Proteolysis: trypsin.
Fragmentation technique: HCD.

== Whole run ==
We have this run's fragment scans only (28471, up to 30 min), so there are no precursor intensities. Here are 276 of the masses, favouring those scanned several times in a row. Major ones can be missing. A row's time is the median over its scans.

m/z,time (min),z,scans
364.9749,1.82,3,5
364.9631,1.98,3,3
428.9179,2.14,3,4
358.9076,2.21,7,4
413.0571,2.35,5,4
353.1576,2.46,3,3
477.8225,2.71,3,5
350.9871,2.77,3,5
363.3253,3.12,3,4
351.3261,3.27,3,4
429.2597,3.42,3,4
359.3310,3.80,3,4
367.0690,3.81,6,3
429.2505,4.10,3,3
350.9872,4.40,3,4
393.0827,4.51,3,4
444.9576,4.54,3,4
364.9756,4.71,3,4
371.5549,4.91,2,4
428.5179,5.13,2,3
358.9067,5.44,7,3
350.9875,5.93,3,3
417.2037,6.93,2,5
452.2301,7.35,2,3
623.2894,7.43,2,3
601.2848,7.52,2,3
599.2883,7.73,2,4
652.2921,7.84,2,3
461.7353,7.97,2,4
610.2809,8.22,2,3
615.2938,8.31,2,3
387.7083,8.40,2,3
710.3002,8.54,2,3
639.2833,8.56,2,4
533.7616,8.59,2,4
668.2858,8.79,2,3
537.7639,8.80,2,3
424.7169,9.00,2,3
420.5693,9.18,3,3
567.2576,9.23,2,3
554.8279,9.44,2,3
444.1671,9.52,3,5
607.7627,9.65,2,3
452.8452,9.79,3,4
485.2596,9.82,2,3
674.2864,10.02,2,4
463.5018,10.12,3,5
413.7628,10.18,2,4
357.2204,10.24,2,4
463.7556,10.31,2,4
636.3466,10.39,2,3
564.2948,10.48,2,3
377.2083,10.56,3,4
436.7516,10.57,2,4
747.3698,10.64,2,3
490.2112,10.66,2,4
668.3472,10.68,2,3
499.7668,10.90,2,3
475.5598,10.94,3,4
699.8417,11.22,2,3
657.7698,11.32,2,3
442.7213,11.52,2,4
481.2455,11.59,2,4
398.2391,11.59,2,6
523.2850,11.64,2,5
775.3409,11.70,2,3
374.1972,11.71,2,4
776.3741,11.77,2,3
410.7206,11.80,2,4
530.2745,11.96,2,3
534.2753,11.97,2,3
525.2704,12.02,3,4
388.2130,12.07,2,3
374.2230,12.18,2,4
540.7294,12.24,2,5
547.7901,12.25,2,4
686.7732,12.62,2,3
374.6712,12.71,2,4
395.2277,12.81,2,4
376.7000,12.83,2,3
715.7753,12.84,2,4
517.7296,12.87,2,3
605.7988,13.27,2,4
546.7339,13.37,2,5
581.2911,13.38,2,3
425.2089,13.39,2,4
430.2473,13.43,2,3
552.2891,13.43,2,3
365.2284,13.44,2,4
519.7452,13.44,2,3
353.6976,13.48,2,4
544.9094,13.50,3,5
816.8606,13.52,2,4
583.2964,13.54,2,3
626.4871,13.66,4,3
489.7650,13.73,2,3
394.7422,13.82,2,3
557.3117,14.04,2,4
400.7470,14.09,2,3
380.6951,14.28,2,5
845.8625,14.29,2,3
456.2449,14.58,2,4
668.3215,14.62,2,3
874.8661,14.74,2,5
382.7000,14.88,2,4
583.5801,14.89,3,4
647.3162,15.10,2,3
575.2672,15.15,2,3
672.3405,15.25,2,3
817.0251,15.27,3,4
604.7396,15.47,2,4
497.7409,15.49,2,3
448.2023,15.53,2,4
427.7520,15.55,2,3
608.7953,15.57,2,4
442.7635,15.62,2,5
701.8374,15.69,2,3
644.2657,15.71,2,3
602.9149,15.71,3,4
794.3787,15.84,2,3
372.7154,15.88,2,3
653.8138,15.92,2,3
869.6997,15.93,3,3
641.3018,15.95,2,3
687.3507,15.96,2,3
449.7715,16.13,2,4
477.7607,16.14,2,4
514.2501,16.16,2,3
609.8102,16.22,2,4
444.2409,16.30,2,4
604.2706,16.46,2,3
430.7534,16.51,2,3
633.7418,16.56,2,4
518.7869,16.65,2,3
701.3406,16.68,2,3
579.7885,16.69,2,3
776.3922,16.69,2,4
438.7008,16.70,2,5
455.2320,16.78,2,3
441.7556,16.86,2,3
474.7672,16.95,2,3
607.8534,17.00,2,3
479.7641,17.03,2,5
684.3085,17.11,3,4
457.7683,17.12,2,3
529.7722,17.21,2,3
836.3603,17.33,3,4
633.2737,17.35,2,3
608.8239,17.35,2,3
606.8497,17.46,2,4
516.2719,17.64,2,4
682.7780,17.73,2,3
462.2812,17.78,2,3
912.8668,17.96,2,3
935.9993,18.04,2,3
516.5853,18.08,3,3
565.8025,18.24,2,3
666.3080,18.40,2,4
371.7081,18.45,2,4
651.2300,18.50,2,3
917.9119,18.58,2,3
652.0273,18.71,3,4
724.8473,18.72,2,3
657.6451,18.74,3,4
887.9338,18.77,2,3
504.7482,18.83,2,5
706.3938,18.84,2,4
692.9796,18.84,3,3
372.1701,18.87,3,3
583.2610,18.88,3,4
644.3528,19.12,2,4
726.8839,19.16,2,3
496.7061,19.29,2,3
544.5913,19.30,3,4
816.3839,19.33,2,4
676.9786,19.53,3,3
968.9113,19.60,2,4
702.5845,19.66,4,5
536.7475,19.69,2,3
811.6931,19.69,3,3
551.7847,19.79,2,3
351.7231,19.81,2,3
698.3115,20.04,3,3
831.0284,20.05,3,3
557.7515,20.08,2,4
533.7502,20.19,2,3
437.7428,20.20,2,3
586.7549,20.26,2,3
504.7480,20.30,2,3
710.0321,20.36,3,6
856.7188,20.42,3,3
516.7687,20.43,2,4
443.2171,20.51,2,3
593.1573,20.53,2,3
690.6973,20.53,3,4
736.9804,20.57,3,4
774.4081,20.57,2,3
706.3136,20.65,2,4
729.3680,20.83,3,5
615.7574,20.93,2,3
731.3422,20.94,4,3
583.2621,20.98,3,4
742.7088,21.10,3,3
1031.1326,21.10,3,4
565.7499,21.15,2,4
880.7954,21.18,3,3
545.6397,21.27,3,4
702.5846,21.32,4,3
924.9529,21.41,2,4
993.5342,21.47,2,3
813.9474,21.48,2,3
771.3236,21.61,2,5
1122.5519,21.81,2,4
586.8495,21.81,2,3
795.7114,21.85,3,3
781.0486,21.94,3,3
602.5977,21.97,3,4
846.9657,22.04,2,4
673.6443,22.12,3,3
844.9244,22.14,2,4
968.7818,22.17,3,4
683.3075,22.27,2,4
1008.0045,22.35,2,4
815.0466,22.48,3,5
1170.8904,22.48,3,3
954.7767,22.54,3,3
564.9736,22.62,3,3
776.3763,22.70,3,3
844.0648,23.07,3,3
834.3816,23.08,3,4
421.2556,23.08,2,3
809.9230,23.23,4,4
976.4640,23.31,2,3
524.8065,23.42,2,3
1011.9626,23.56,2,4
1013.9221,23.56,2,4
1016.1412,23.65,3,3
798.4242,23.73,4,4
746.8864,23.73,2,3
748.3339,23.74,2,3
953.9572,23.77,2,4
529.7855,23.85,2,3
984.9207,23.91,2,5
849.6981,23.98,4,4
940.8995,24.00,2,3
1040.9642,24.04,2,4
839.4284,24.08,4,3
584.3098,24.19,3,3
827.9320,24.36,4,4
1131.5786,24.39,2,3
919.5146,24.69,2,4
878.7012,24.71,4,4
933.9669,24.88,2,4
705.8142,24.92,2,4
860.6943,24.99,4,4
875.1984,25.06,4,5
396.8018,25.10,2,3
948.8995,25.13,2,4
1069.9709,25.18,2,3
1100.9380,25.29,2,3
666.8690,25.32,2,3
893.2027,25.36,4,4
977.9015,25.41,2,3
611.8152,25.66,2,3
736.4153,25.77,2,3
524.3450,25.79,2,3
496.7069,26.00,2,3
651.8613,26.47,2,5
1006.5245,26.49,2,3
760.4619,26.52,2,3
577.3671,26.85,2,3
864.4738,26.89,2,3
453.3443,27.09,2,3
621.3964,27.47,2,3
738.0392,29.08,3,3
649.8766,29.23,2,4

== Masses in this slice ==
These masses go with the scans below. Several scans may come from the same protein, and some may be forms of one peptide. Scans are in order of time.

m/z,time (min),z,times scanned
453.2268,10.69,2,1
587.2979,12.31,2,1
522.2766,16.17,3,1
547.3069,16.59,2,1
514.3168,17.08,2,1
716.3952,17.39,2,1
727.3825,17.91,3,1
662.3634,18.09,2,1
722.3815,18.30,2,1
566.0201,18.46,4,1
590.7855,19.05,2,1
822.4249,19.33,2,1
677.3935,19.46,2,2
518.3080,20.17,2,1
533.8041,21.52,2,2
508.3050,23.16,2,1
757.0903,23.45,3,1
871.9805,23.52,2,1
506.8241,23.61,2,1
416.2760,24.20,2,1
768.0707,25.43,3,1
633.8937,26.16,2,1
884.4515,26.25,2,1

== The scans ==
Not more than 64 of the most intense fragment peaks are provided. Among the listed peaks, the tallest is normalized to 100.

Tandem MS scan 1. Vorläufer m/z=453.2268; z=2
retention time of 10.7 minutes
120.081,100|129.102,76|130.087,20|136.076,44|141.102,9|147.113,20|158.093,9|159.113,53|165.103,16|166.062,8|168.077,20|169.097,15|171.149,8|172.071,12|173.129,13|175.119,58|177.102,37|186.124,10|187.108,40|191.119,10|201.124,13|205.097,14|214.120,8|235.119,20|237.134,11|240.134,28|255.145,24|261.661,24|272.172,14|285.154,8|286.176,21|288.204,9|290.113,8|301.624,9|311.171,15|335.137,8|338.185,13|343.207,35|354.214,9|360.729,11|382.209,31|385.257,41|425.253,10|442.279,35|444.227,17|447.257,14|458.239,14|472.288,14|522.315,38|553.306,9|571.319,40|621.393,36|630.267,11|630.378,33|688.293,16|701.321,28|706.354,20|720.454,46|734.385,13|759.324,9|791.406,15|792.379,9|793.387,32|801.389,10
Putative peptide: NGYEVAPR [99%]
Fragment assignments:
175.119 y1
272.172 y2
343.207 y3
442.279 y4
571.319 y5
734.385 y6
791.406 y7
172.071 b2
335.137 b3
158.093 y1-17
255.145 y2-17
425.253 y4-17
553.306 y5-18
444.227 prec-18^2
136.076 Y immonium
Likely interfering peptide: SVVVHPIR (2+, m/z 453.78): b2 187.108, b3 286.176, y2 288.204, y3 385.257, y4 522.315, y6 720.454

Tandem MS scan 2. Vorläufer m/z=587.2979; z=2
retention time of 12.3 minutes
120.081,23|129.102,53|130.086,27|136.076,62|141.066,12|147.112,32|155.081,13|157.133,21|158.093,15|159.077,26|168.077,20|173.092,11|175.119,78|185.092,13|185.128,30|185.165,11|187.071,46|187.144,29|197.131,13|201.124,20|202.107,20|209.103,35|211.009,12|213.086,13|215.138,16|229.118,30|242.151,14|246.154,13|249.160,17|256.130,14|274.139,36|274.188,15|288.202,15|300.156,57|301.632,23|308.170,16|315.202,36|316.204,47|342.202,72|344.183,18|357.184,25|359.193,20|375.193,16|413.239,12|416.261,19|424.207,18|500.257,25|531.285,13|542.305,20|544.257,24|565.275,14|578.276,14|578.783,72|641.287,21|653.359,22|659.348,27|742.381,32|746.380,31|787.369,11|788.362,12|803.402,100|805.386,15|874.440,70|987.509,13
Putative peptide: GELAGSGLNAER [98%]
Fragment assignments:
175.119 y1
659.348 y6
746.380 y7
803.402 y8
874.440 y9
187.071 b2
300.156 b3
158.093 y1-17
357.184 y3-18
159.077 a2
578.783 prec-17^2
242.151 internal LAG

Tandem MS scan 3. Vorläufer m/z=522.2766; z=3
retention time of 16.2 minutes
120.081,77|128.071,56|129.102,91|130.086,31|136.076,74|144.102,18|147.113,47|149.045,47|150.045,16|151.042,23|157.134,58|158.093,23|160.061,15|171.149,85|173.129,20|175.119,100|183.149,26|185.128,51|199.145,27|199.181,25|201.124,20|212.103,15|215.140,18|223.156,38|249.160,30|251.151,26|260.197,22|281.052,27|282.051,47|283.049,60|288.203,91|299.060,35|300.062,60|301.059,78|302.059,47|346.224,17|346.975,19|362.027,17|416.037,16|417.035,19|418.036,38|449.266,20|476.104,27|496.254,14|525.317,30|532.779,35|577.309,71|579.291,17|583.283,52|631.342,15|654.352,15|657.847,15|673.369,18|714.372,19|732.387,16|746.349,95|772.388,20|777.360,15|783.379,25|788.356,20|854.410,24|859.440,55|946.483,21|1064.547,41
Putative peptide: HLIGTTLDHPFTGR [90%]
Fragment assignments:
175.119 y1
577.309 y5
714.372 y6
657.847 y12^2
251.151 b2
158.093 y1-17
346.224 b3-18
223.156 a2
120.081 F immonium

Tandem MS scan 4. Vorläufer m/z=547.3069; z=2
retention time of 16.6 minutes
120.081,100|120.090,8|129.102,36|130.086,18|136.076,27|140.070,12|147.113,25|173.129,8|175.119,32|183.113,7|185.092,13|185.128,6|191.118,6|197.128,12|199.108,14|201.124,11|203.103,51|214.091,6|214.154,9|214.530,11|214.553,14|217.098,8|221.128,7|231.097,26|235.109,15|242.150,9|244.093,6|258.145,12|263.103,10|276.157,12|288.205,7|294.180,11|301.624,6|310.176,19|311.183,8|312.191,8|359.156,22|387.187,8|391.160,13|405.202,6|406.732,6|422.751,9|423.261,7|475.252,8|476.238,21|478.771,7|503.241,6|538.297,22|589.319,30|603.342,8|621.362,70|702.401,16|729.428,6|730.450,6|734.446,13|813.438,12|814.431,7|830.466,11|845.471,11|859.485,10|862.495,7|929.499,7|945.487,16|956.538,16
Putative peptide: TEQIPTIYK picked at isotope +1 [90%]
Fragment assignments:
147.113 y1
310.176 y2
423.261 y3
621.362 y5
311.183 y5^2
734.446 y6
862.495 y7
231.097 b2
359.156 b3
129.102 y1-18
130.086 y1-17
845.471 y7-17
422.751 y7-18^2
203.103 a2
294.180 internal IPT-18
312.191 internal IPT
475.252 internal PTIY
136.076 Y immonium

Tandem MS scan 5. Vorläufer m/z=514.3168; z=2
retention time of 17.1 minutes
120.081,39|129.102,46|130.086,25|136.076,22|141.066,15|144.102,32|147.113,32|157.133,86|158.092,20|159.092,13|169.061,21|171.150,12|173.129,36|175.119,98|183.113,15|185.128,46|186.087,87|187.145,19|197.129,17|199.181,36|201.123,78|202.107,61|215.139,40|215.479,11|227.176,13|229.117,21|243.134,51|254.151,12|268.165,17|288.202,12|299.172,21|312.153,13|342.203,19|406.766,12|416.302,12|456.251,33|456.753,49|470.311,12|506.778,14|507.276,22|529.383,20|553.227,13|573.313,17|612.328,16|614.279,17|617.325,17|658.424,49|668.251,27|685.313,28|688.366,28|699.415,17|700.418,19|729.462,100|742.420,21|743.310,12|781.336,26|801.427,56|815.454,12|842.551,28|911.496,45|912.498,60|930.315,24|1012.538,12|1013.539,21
Putative peptide: ANIAEILKR [99%]
Fragment assignments:
175.119 y1
416.302 y3
529.383 y4
658.424 y5
729.462 y6
842.551 y7
186.087 b2
299.172 b3
169.061 b2-17
158.092 a2

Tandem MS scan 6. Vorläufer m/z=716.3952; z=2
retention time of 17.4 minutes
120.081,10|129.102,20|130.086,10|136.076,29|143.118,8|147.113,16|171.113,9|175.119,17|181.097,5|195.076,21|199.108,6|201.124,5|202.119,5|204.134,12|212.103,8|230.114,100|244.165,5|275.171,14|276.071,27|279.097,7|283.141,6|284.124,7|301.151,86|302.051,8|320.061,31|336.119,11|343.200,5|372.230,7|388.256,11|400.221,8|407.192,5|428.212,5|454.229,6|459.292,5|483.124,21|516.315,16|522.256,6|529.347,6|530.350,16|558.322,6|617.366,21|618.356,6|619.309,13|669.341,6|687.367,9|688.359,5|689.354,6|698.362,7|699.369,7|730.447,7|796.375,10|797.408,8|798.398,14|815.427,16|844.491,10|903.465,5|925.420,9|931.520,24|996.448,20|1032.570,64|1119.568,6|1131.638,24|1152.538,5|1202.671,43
Putative peptide: TQAVTSNLTGALAGK [99%]
Fragment assignments:
147.113 y1
204.134 y2
275.171 y3
388.256 y4
459.292 y5
516.315 y6
617.366 y7
730.447 y8
844.491 y9
931.520 y10
1032.570 y11
1131.638 y12
1202.671 y13
230.114 b2
301.151 b3
400.221 b4
815.427 b8
129.102 y1-18
130.086 y1-17
212.103 b2-18
283.141 b3-18
284.124 b3-17
797.408 b8-18
798.398 b8-17
202.119 a2
143.118 internal AV-28
171.113 internal AV
201.124 internal VT
343.200 internal LTGA

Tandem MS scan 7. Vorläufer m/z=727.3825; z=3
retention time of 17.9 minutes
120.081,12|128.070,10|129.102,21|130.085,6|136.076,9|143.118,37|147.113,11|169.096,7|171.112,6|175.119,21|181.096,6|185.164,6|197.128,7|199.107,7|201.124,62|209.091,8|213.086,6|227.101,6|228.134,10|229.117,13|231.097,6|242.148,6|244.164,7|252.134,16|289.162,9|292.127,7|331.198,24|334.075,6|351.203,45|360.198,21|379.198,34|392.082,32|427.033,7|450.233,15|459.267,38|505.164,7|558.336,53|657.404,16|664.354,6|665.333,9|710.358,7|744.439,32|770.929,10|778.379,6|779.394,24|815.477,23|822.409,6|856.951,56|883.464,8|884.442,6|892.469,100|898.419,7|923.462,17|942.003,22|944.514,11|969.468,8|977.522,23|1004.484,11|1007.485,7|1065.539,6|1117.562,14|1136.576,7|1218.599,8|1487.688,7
Putative peptide: EPAVAGDRPELTEASVVVAGGR [99%]
Fragment assignments:
175.119 y1
289.162 y3
360.198 y4
459.267 y5
558.336 y6
657.404 y7
744.439 y8
815.477 y9
944.514 y10
770.929 y15^2
856.951 y17^2
892.469 y18^2
942.003 y19^2
977.522 y20^2
227.101 b2
883.464 y18-18^2
209.091 b2-18
379.198 b4-18
450.233 b5-18
778.379 b8-18
1004.484 b10-18
1117.562 b11-18
199.107 a2
143.118 internal AV-28
169.096 internal PA
171.112 internal AV
213.086 internal TE-18
228.134 internal VAG
231.097 internal TE
242.148 internal AVA

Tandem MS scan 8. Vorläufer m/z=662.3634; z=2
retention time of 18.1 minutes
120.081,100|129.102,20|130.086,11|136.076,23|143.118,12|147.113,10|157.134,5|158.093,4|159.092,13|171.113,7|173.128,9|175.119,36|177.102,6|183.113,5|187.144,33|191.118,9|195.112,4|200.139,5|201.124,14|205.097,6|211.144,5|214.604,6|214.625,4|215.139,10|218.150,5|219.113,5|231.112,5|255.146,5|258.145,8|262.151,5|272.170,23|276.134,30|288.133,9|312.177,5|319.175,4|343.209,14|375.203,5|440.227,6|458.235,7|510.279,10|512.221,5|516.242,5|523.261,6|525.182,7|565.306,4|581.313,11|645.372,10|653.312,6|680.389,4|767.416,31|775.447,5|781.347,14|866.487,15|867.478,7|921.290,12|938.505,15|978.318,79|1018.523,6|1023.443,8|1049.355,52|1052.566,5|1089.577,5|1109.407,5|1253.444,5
Putative peptide: GITWVSVAPTHR [99%]
Fragment assignments:
175.119 y1
312.177 y2
510.279 y4
581.313 y5
680.389 y6
767.416 y7
866.487 y8
1052.566 y9
171.113 b2
458.235 b4
158.093 y1-17
375.203 y7-18^2
440.227 b4-18
143.118 a2
258.145 internal SVA
159.092 W immonium

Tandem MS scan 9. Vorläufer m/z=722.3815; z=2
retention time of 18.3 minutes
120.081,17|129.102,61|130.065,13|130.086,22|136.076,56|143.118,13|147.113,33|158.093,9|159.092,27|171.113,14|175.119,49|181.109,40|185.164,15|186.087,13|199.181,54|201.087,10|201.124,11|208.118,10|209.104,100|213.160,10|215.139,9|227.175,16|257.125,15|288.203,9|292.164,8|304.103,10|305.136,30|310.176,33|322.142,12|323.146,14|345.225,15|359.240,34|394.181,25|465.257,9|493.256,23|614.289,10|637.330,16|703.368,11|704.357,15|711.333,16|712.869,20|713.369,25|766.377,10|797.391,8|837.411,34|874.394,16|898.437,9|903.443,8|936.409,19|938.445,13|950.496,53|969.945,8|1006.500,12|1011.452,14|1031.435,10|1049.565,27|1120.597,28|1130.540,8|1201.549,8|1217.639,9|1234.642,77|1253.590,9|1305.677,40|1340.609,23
Putative peptide: HANAVLAEYDALR picked at isotope +1 [90%]
Fragment assignments:
175.119 y1
288.203 y2
359.240 y3
637.330 y5
766.377 y6
837.411 y7
950.496 y8
1049.565 y9
1120.597 y10
1234.642 y11
1305.677 y12
209.104 b2
323.146 b3
394.181 b4
493.256 b5
158.093 y1-17
305.136 b3-18
181.109 a2
465.257 a5
712.869 prec-18^2
143.118 internal AV-28
171.113 internal AV
185.164 internal VL-28
186.087 internal AN
201.087 internal AE
213.160 internal VL
257.125 internal ANA
136.076 Y immonium
713.369 prec-18^2 13C

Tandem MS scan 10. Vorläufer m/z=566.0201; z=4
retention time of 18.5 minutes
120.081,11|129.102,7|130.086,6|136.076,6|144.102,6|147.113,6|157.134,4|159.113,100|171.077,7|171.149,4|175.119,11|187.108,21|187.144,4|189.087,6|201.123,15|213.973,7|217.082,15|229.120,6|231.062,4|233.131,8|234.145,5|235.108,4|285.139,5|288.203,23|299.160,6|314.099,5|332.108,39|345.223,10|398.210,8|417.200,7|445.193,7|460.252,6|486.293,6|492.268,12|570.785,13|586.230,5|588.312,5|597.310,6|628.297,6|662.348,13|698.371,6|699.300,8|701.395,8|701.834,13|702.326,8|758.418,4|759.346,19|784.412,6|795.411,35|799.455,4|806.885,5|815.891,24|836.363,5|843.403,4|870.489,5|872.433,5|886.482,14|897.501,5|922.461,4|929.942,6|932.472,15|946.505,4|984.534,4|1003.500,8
Putative peptide: SVTDDILDFDHAHPTHDVAR [99%]
Fragment assignments:
175.119 y1
345.223 y3
460.252 y4
597.310 y5
299.160 y5^2
795.411 y7
398.210 y7^2
932.472 y8
1003.500 y9
570.785 y10^2
628.297 y11^2
701.834 y12^2
759.346 y13^2
815.891 y14^2
872.433 y15^2
929.942 y16^2
187.108 b2
806.885 y14-18^2
159.113 a2
189.087 internal TD-28
201.123 internal VT
217.082 internal TD
229.120 internal DI
231.062 internal DD
314.099 internal TDD-18
332.108 internal TDD
445.193 internal TDDI
120.081 F immonium

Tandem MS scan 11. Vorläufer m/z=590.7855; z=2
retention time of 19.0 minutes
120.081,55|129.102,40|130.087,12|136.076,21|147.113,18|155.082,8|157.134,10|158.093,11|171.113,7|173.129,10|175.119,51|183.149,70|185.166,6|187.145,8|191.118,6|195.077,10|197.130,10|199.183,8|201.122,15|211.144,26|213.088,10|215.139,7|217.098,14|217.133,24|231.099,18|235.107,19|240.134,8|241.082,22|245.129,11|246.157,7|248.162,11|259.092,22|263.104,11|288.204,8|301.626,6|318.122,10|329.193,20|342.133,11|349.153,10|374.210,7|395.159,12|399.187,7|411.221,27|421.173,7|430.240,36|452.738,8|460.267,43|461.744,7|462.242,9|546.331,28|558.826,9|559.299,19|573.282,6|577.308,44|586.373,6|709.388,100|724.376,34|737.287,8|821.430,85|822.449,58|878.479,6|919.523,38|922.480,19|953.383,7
Putative peptide: EETPFFTGPR [99%]
Fragment assignments:
175.119 y1
329.193 y3
430.240 y4
577.308 y5
724.376 y6
821.430 y7
411.221 y7^2
922.480 y8
461.744 y8^2
259.092 b2
158.093 y1-17
559.299 y5-18
452.738 y8-18^2
241.082 b2-18
342.133 b3-18
231.099 a2
120.081 F immonium

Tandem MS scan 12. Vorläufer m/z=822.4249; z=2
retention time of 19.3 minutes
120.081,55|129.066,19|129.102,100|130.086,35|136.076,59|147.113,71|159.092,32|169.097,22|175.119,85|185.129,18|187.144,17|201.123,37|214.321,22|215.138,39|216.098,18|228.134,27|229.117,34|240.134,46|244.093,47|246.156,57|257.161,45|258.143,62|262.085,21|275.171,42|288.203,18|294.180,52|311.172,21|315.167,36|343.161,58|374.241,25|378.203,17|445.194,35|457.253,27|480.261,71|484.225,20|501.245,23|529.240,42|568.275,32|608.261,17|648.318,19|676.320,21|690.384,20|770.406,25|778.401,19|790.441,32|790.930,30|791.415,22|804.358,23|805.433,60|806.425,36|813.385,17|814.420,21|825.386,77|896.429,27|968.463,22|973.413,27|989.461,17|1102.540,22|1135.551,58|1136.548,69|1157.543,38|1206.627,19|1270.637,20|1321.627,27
Putative peptide: M[Oxidation]NLNHFEAIALVQK [90%]
Fragment assignments:
147.113 y1
275.171 y2
374.241 y3
262.085 b2
973.413 b8
1157.543 b10
1270.637 b11
129.102 y1-18
130.086 y1-17
257.161 y2-18
258.143 y2-17
311.172 b3-64
608.261 b5-18
1206.627 b11-64
120.081 F immonium

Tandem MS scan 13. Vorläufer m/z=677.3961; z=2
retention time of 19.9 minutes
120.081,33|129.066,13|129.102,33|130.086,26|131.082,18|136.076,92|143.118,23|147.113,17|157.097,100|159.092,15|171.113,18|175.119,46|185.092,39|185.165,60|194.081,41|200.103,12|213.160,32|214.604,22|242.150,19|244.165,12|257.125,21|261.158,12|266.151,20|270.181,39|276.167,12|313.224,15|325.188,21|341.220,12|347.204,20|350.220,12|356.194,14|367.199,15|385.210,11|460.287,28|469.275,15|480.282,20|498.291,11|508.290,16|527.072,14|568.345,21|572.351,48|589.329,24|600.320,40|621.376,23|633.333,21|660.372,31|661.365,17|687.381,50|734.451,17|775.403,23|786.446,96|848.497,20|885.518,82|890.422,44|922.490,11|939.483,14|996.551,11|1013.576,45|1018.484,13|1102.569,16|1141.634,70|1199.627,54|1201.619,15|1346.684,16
Putative peptide: VLGAQVVDANVLR [99%]
Fragment assignments:
175.119 y1
572.351 y5
687.381 y6
786.446 y7
885.518 y8
1013.576 y9
1141.634 y11
213.160 b2
270.181 b3
341.220 b4
469.275 b5
568.345 b6
385.210 y7-17^2
996.551 y9-17
498.291 y9-18^2
185.165 a2
313.224 a4
242.150 internal LGA
257.125 internal GAQ
356.194 internal GAQV

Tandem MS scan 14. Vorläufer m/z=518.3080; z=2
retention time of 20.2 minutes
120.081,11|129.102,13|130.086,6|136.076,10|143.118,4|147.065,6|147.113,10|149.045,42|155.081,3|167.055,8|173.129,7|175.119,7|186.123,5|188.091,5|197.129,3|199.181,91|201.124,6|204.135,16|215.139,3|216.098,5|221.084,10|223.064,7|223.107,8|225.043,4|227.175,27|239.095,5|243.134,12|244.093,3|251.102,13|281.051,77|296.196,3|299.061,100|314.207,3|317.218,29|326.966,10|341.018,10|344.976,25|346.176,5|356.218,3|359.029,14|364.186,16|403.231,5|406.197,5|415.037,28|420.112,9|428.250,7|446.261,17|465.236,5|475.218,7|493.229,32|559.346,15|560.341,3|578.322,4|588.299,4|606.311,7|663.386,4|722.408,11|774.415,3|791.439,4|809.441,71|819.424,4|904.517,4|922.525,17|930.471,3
Putative peptide: ILSYIEIGK [99%]
Fragment assignments:
147.113 y1
204.135 y2
317.218 y3
446.261 y4
559.346 y5
722.408 y6
809.441 y7
922.525 y8
227.175 b2
314.207 b3
129.102 y1-18
130.086 y1-17
186.123 y2-18
428.250 y4-18
904.517 y8-18
296.196 b3-18
199.181 a2
346.176 internal LSY-18
356.218 internal IEI
364.186 internal LSY
406.197 internal YIE
493.229 internal SYIE
136.076 Y immonium

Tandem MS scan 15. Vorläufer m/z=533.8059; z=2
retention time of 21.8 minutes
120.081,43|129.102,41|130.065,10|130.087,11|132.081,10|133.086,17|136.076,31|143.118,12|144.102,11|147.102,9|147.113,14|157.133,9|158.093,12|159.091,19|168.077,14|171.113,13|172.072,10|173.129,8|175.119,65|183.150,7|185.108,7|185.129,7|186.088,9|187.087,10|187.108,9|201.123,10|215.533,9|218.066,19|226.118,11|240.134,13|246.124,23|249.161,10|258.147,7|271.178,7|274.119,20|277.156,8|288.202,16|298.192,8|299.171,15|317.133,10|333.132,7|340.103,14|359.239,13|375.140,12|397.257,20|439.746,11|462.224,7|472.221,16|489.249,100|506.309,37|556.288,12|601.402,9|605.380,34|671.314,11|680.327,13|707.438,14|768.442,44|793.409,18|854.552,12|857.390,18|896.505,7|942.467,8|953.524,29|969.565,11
Putative peptide: LGQYVFALR [99%]
Fragment assignments:
175.119 y1
288.202 y2
359.239 y3
506.309 y4
605.380 y5
768.442 y6
896.505 y7
953.524 y8
171.113 b2
299.171 b3
158.093 y1-17
143.118 a2
271.178 a3
120.081 F immonium
136.076 Y immonium

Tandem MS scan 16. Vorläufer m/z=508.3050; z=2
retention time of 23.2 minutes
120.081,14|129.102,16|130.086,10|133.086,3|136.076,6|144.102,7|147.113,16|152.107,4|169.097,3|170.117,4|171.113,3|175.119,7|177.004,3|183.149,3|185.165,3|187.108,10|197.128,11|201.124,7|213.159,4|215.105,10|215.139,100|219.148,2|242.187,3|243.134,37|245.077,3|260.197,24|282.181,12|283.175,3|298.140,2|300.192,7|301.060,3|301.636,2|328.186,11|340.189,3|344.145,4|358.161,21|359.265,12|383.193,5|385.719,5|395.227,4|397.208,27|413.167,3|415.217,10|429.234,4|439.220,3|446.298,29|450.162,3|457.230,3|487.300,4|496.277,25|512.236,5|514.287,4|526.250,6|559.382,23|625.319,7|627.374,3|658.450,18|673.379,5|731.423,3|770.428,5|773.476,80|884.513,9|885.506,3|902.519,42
Putative peptide: LEDVLSVLK [99%]
Fragment assignments:
147.113 y1
260.197 y2
359.265 y3
446.298 y4
559.382 y5
658.450 y6
773.476 y7
902.519 y8
243.134 b2
358.161 b3
457.230 b4
129.102 y1-18
130.086 y1-17
242.187 y2-18
884.513 y8-18
439.220 b4-18
215.139 a2
429.234 a4
169.097 internal SV-18
185.165 internal VL-28
187.108 internal SV
201.124 internal LS
213.159 internal VL
215.105 internal DV
245.077 internal ED
282.181 internal VLS-18
300.192 internal VLS
328.186 internal DVL
344.145 internal EDV
415.217 internal DVLS

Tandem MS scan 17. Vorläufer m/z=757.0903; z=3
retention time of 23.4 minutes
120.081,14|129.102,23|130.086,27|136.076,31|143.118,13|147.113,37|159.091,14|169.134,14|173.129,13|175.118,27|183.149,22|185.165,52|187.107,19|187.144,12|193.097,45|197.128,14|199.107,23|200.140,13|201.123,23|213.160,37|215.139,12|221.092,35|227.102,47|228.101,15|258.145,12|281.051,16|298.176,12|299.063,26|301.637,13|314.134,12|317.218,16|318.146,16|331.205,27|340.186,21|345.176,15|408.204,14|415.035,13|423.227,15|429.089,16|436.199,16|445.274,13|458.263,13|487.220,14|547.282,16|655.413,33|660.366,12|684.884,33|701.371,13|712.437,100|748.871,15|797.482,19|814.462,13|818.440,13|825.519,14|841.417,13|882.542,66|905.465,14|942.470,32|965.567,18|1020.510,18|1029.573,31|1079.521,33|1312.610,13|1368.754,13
Putative peptide: IVSTGVSGLSPEIM[Oxidation]GLGPIQAVK [99%]
Fragment assignments:
147.113 y1
317.218 y3
445.274 y4
655.413 y6
712.437 y7
825.519 y8
882.542 y9
1029.573 y10
1368.754 y13
684.884 y13^2
213.160 b2
458.263 b5
814.462 b9
129.102 y1-18
130.086 y1-17
185.165 a2
258.145 internal TGV
298.176 internal LSP
314.134 internal SPE
318.146 internal IM[Oxidation]G
340.186 internal PEI
345.176 internal VSTG
487.220 internal PEIM[Oxidation]

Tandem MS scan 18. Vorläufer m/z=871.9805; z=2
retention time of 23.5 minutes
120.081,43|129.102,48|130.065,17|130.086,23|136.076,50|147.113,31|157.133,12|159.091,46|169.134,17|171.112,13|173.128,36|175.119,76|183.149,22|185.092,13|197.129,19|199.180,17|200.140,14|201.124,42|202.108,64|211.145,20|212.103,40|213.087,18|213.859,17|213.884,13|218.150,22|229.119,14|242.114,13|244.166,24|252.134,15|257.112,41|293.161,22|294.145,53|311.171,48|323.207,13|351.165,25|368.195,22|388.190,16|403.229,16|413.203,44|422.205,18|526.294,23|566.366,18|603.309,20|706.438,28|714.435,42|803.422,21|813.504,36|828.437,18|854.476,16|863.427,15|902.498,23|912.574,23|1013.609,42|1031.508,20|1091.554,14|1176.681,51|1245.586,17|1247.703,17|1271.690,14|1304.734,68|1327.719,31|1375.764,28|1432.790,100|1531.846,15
Putative peptide: NPVGAGAYTVVGQLGALR [99%]
Fragment assignments:
175.119 y1
714.435 y7
813.504 y8
912.574 y9
1013.609 y10
1176.681 y11
1247.703 y12
1304.734 y13
1375.764 y14
1432.790 y15
1531.846 y16
212.103 b2
311.171 b3
368.195 b4
1327.719 b14
293.161 b3-18
294.145 b3-17
351.165 b4-17
422.205 b5-17
169.134 internal PV-28
171.112 internal LG
173.128 internal TV-28
197.129 internal PV
201.124 internal TV
136.076 Y immonium

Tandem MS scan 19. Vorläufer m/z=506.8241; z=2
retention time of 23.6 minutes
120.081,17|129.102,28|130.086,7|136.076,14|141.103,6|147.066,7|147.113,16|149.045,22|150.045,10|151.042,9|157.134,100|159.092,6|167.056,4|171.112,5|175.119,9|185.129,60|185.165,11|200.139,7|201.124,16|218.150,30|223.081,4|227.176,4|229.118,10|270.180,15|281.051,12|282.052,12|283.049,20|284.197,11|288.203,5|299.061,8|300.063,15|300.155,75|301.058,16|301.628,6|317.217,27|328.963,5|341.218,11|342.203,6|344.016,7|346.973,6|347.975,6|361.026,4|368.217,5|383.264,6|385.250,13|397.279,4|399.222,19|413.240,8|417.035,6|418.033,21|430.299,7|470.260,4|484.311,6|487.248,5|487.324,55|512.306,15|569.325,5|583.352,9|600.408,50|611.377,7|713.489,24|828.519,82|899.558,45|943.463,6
Putative peptide: LADLIGLVAK [99%]
Fragment assignments:
147.113 y1
218.150 y2
317.217 y3
430.299 y4
487.324 y5
600.408 y6
713.489 y7
828.519 y8
899.558 y9
185.129 b2
300.155 b3
413.240 b4
129.102 y1-18
130.086 y1-17
200.139 y2-18
201.124 y2-17
157.134 a2
171.112 internal IG
227.176 internal LI
229.118 internal DL
270.180 internal GLV
284.197 internal LIG
341.218 internal GLVA
342.203 internal DLI
383.264 internal IGLV
397.279 internal LIGL
399.222 internal DLIG

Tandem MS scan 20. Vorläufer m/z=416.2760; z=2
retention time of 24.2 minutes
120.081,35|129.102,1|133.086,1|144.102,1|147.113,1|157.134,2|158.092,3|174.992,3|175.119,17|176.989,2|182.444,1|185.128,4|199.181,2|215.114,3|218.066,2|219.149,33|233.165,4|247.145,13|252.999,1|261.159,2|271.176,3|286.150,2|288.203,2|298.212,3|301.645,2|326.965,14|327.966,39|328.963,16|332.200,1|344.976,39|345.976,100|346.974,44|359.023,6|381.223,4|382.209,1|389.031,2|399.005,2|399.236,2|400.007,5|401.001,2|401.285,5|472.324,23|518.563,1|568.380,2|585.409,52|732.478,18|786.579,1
Putative peptide: VFLALLR [98%]
Fragment assignments:
175.119 y1
288.203 y2
401.285 y3
472.324 y4
585.409 y5
732.478 y6
247.145 b2
158.092 y1-17
271.176 y2-17
568.380 y5-17
219.149 a2
298.212 internal LAL
332.200 internal FLA
120.081 F immonium

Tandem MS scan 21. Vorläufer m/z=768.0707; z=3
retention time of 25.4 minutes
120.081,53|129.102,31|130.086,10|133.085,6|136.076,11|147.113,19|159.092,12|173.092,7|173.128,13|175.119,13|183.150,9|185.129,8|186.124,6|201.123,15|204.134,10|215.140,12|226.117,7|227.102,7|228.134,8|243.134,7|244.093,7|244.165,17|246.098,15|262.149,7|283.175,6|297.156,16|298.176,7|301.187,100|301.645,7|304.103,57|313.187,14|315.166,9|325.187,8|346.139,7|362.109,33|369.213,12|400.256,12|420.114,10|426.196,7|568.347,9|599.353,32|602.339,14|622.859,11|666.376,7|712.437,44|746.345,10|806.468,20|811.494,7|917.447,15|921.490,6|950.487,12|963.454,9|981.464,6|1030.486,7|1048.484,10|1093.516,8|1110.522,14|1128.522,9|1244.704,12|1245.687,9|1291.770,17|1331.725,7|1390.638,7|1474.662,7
Putative peptide: EGGVTVVHDSFFDTVLAQVPGK [90%]
Fragment assignments:
147.113 y1
204.134 y2
301.187 y3
400.256 y4
599.353 y6
712.437 y7
811.494 y8
244.093 b3
981.464 b10
1128.522 b11
1390.638 b13
746.345 b14^2
129.102 y1-18
130.086 y1-17
186.124 y2-18
283.175 y3-18
426.196 b5-18
963.454 b10-18
1110.522 b11-18
313.187 internal LAQ
315.166 internal GGVT
325.187 internal QVP
120.081 F immonium

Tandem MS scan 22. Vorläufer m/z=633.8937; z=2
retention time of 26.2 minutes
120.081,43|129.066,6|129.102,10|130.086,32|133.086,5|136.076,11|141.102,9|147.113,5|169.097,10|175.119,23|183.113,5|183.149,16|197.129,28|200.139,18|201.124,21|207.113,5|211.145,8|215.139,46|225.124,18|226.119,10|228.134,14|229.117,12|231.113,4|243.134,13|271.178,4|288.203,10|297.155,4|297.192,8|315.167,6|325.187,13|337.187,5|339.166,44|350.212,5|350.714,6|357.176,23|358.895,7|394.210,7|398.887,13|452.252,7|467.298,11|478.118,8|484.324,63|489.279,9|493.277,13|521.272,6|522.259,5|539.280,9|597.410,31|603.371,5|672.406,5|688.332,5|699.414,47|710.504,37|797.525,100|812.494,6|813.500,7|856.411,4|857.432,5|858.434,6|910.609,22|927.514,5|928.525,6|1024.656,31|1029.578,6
Putative peptide: EINLSLIPVIR [99%]
Fragment assignments:
175.119 y1
288.203 y2
484.324 y4
597.410 y5
797.525 y7
910.609 y8
1024.656 y9
243.134 b2
357.176 b3
271.178 y2-17
467.298 y4-17
225.124 b2-18
339.166 b3-18
452.252 b4-18
539.280 b5-18
215.139 a2
183.113 internal LS-18
183.149 internal IP-28
197.129 internal PV
200.139 internal IN-28
201.124 internal LS
211.145 internal IP
228.134 internal IN
297.155 internal NLS-18
315.167 internal NLS

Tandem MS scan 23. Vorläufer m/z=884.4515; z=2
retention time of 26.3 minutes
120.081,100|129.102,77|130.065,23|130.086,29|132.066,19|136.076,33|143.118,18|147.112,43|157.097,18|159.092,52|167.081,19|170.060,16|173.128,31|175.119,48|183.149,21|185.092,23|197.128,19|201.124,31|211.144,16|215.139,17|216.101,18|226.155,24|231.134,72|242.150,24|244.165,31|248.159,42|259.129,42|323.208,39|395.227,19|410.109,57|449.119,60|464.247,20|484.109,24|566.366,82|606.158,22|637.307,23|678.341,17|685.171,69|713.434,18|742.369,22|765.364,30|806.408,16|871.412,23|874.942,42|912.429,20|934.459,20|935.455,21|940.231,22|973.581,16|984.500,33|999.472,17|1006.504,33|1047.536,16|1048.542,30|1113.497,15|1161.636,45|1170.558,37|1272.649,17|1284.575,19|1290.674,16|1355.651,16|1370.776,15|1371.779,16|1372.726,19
Putative peptide: ELDRLDEIWTTFTK picked at isotope +1 [99%]
Fragment assignments:
147.112 y1
248.159 y2
395.227 y3
742.369 b6
871.412 b7
984.500 b8
129.102 y1-18
130.086 y1-17
231.134 y2-17
1355.651 b11-17
215.139 a2
874.942 prec-18^2
120.081 F immonium
159.092 W immonium

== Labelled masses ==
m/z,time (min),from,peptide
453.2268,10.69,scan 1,NGYEVAPR
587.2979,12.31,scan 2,GELAGSGLNAER
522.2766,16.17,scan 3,HLIGTTLDHPFTGR
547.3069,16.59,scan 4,TEQIPTIYK picked at isotope +1
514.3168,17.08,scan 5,ANIAEILKR
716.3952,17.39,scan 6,TQAVTSNLTGALAGK
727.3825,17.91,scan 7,EPAVAGDRPELTEASVVVAGGR
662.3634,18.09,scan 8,GITWVSVAPTHR
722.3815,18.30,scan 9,HANAVLAEYDALR picked at isotope +1
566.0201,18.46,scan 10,SVTDDILDFDHAHPTHDVAR
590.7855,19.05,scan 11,EETPFFTGPR
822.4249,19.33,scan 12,M[Oxidation]NLNHFEAIALVQK
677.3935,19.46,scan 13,VLGAQVVDANVLR
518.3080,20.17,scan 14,ILSYIEIGK
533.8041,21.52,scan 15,LGQYVFALR
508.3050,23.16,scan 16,LEDVLSVLK
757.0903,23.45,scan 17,IVSTGVSGLSPEIM[Oxidation]GLGPIQAVK
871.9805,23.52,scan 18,NPVGAGAYTVVGQLGALR
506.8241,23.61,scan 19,LADLIGLVAK
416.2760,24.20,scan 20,VFLALLR
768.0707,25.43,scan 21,EGGVTVVHDSFFDTVLAQVPGK
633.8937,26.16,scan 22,EINLSLIPVIR
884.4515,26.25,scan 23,ELDRLDEIWTTFTK picked at isotope +1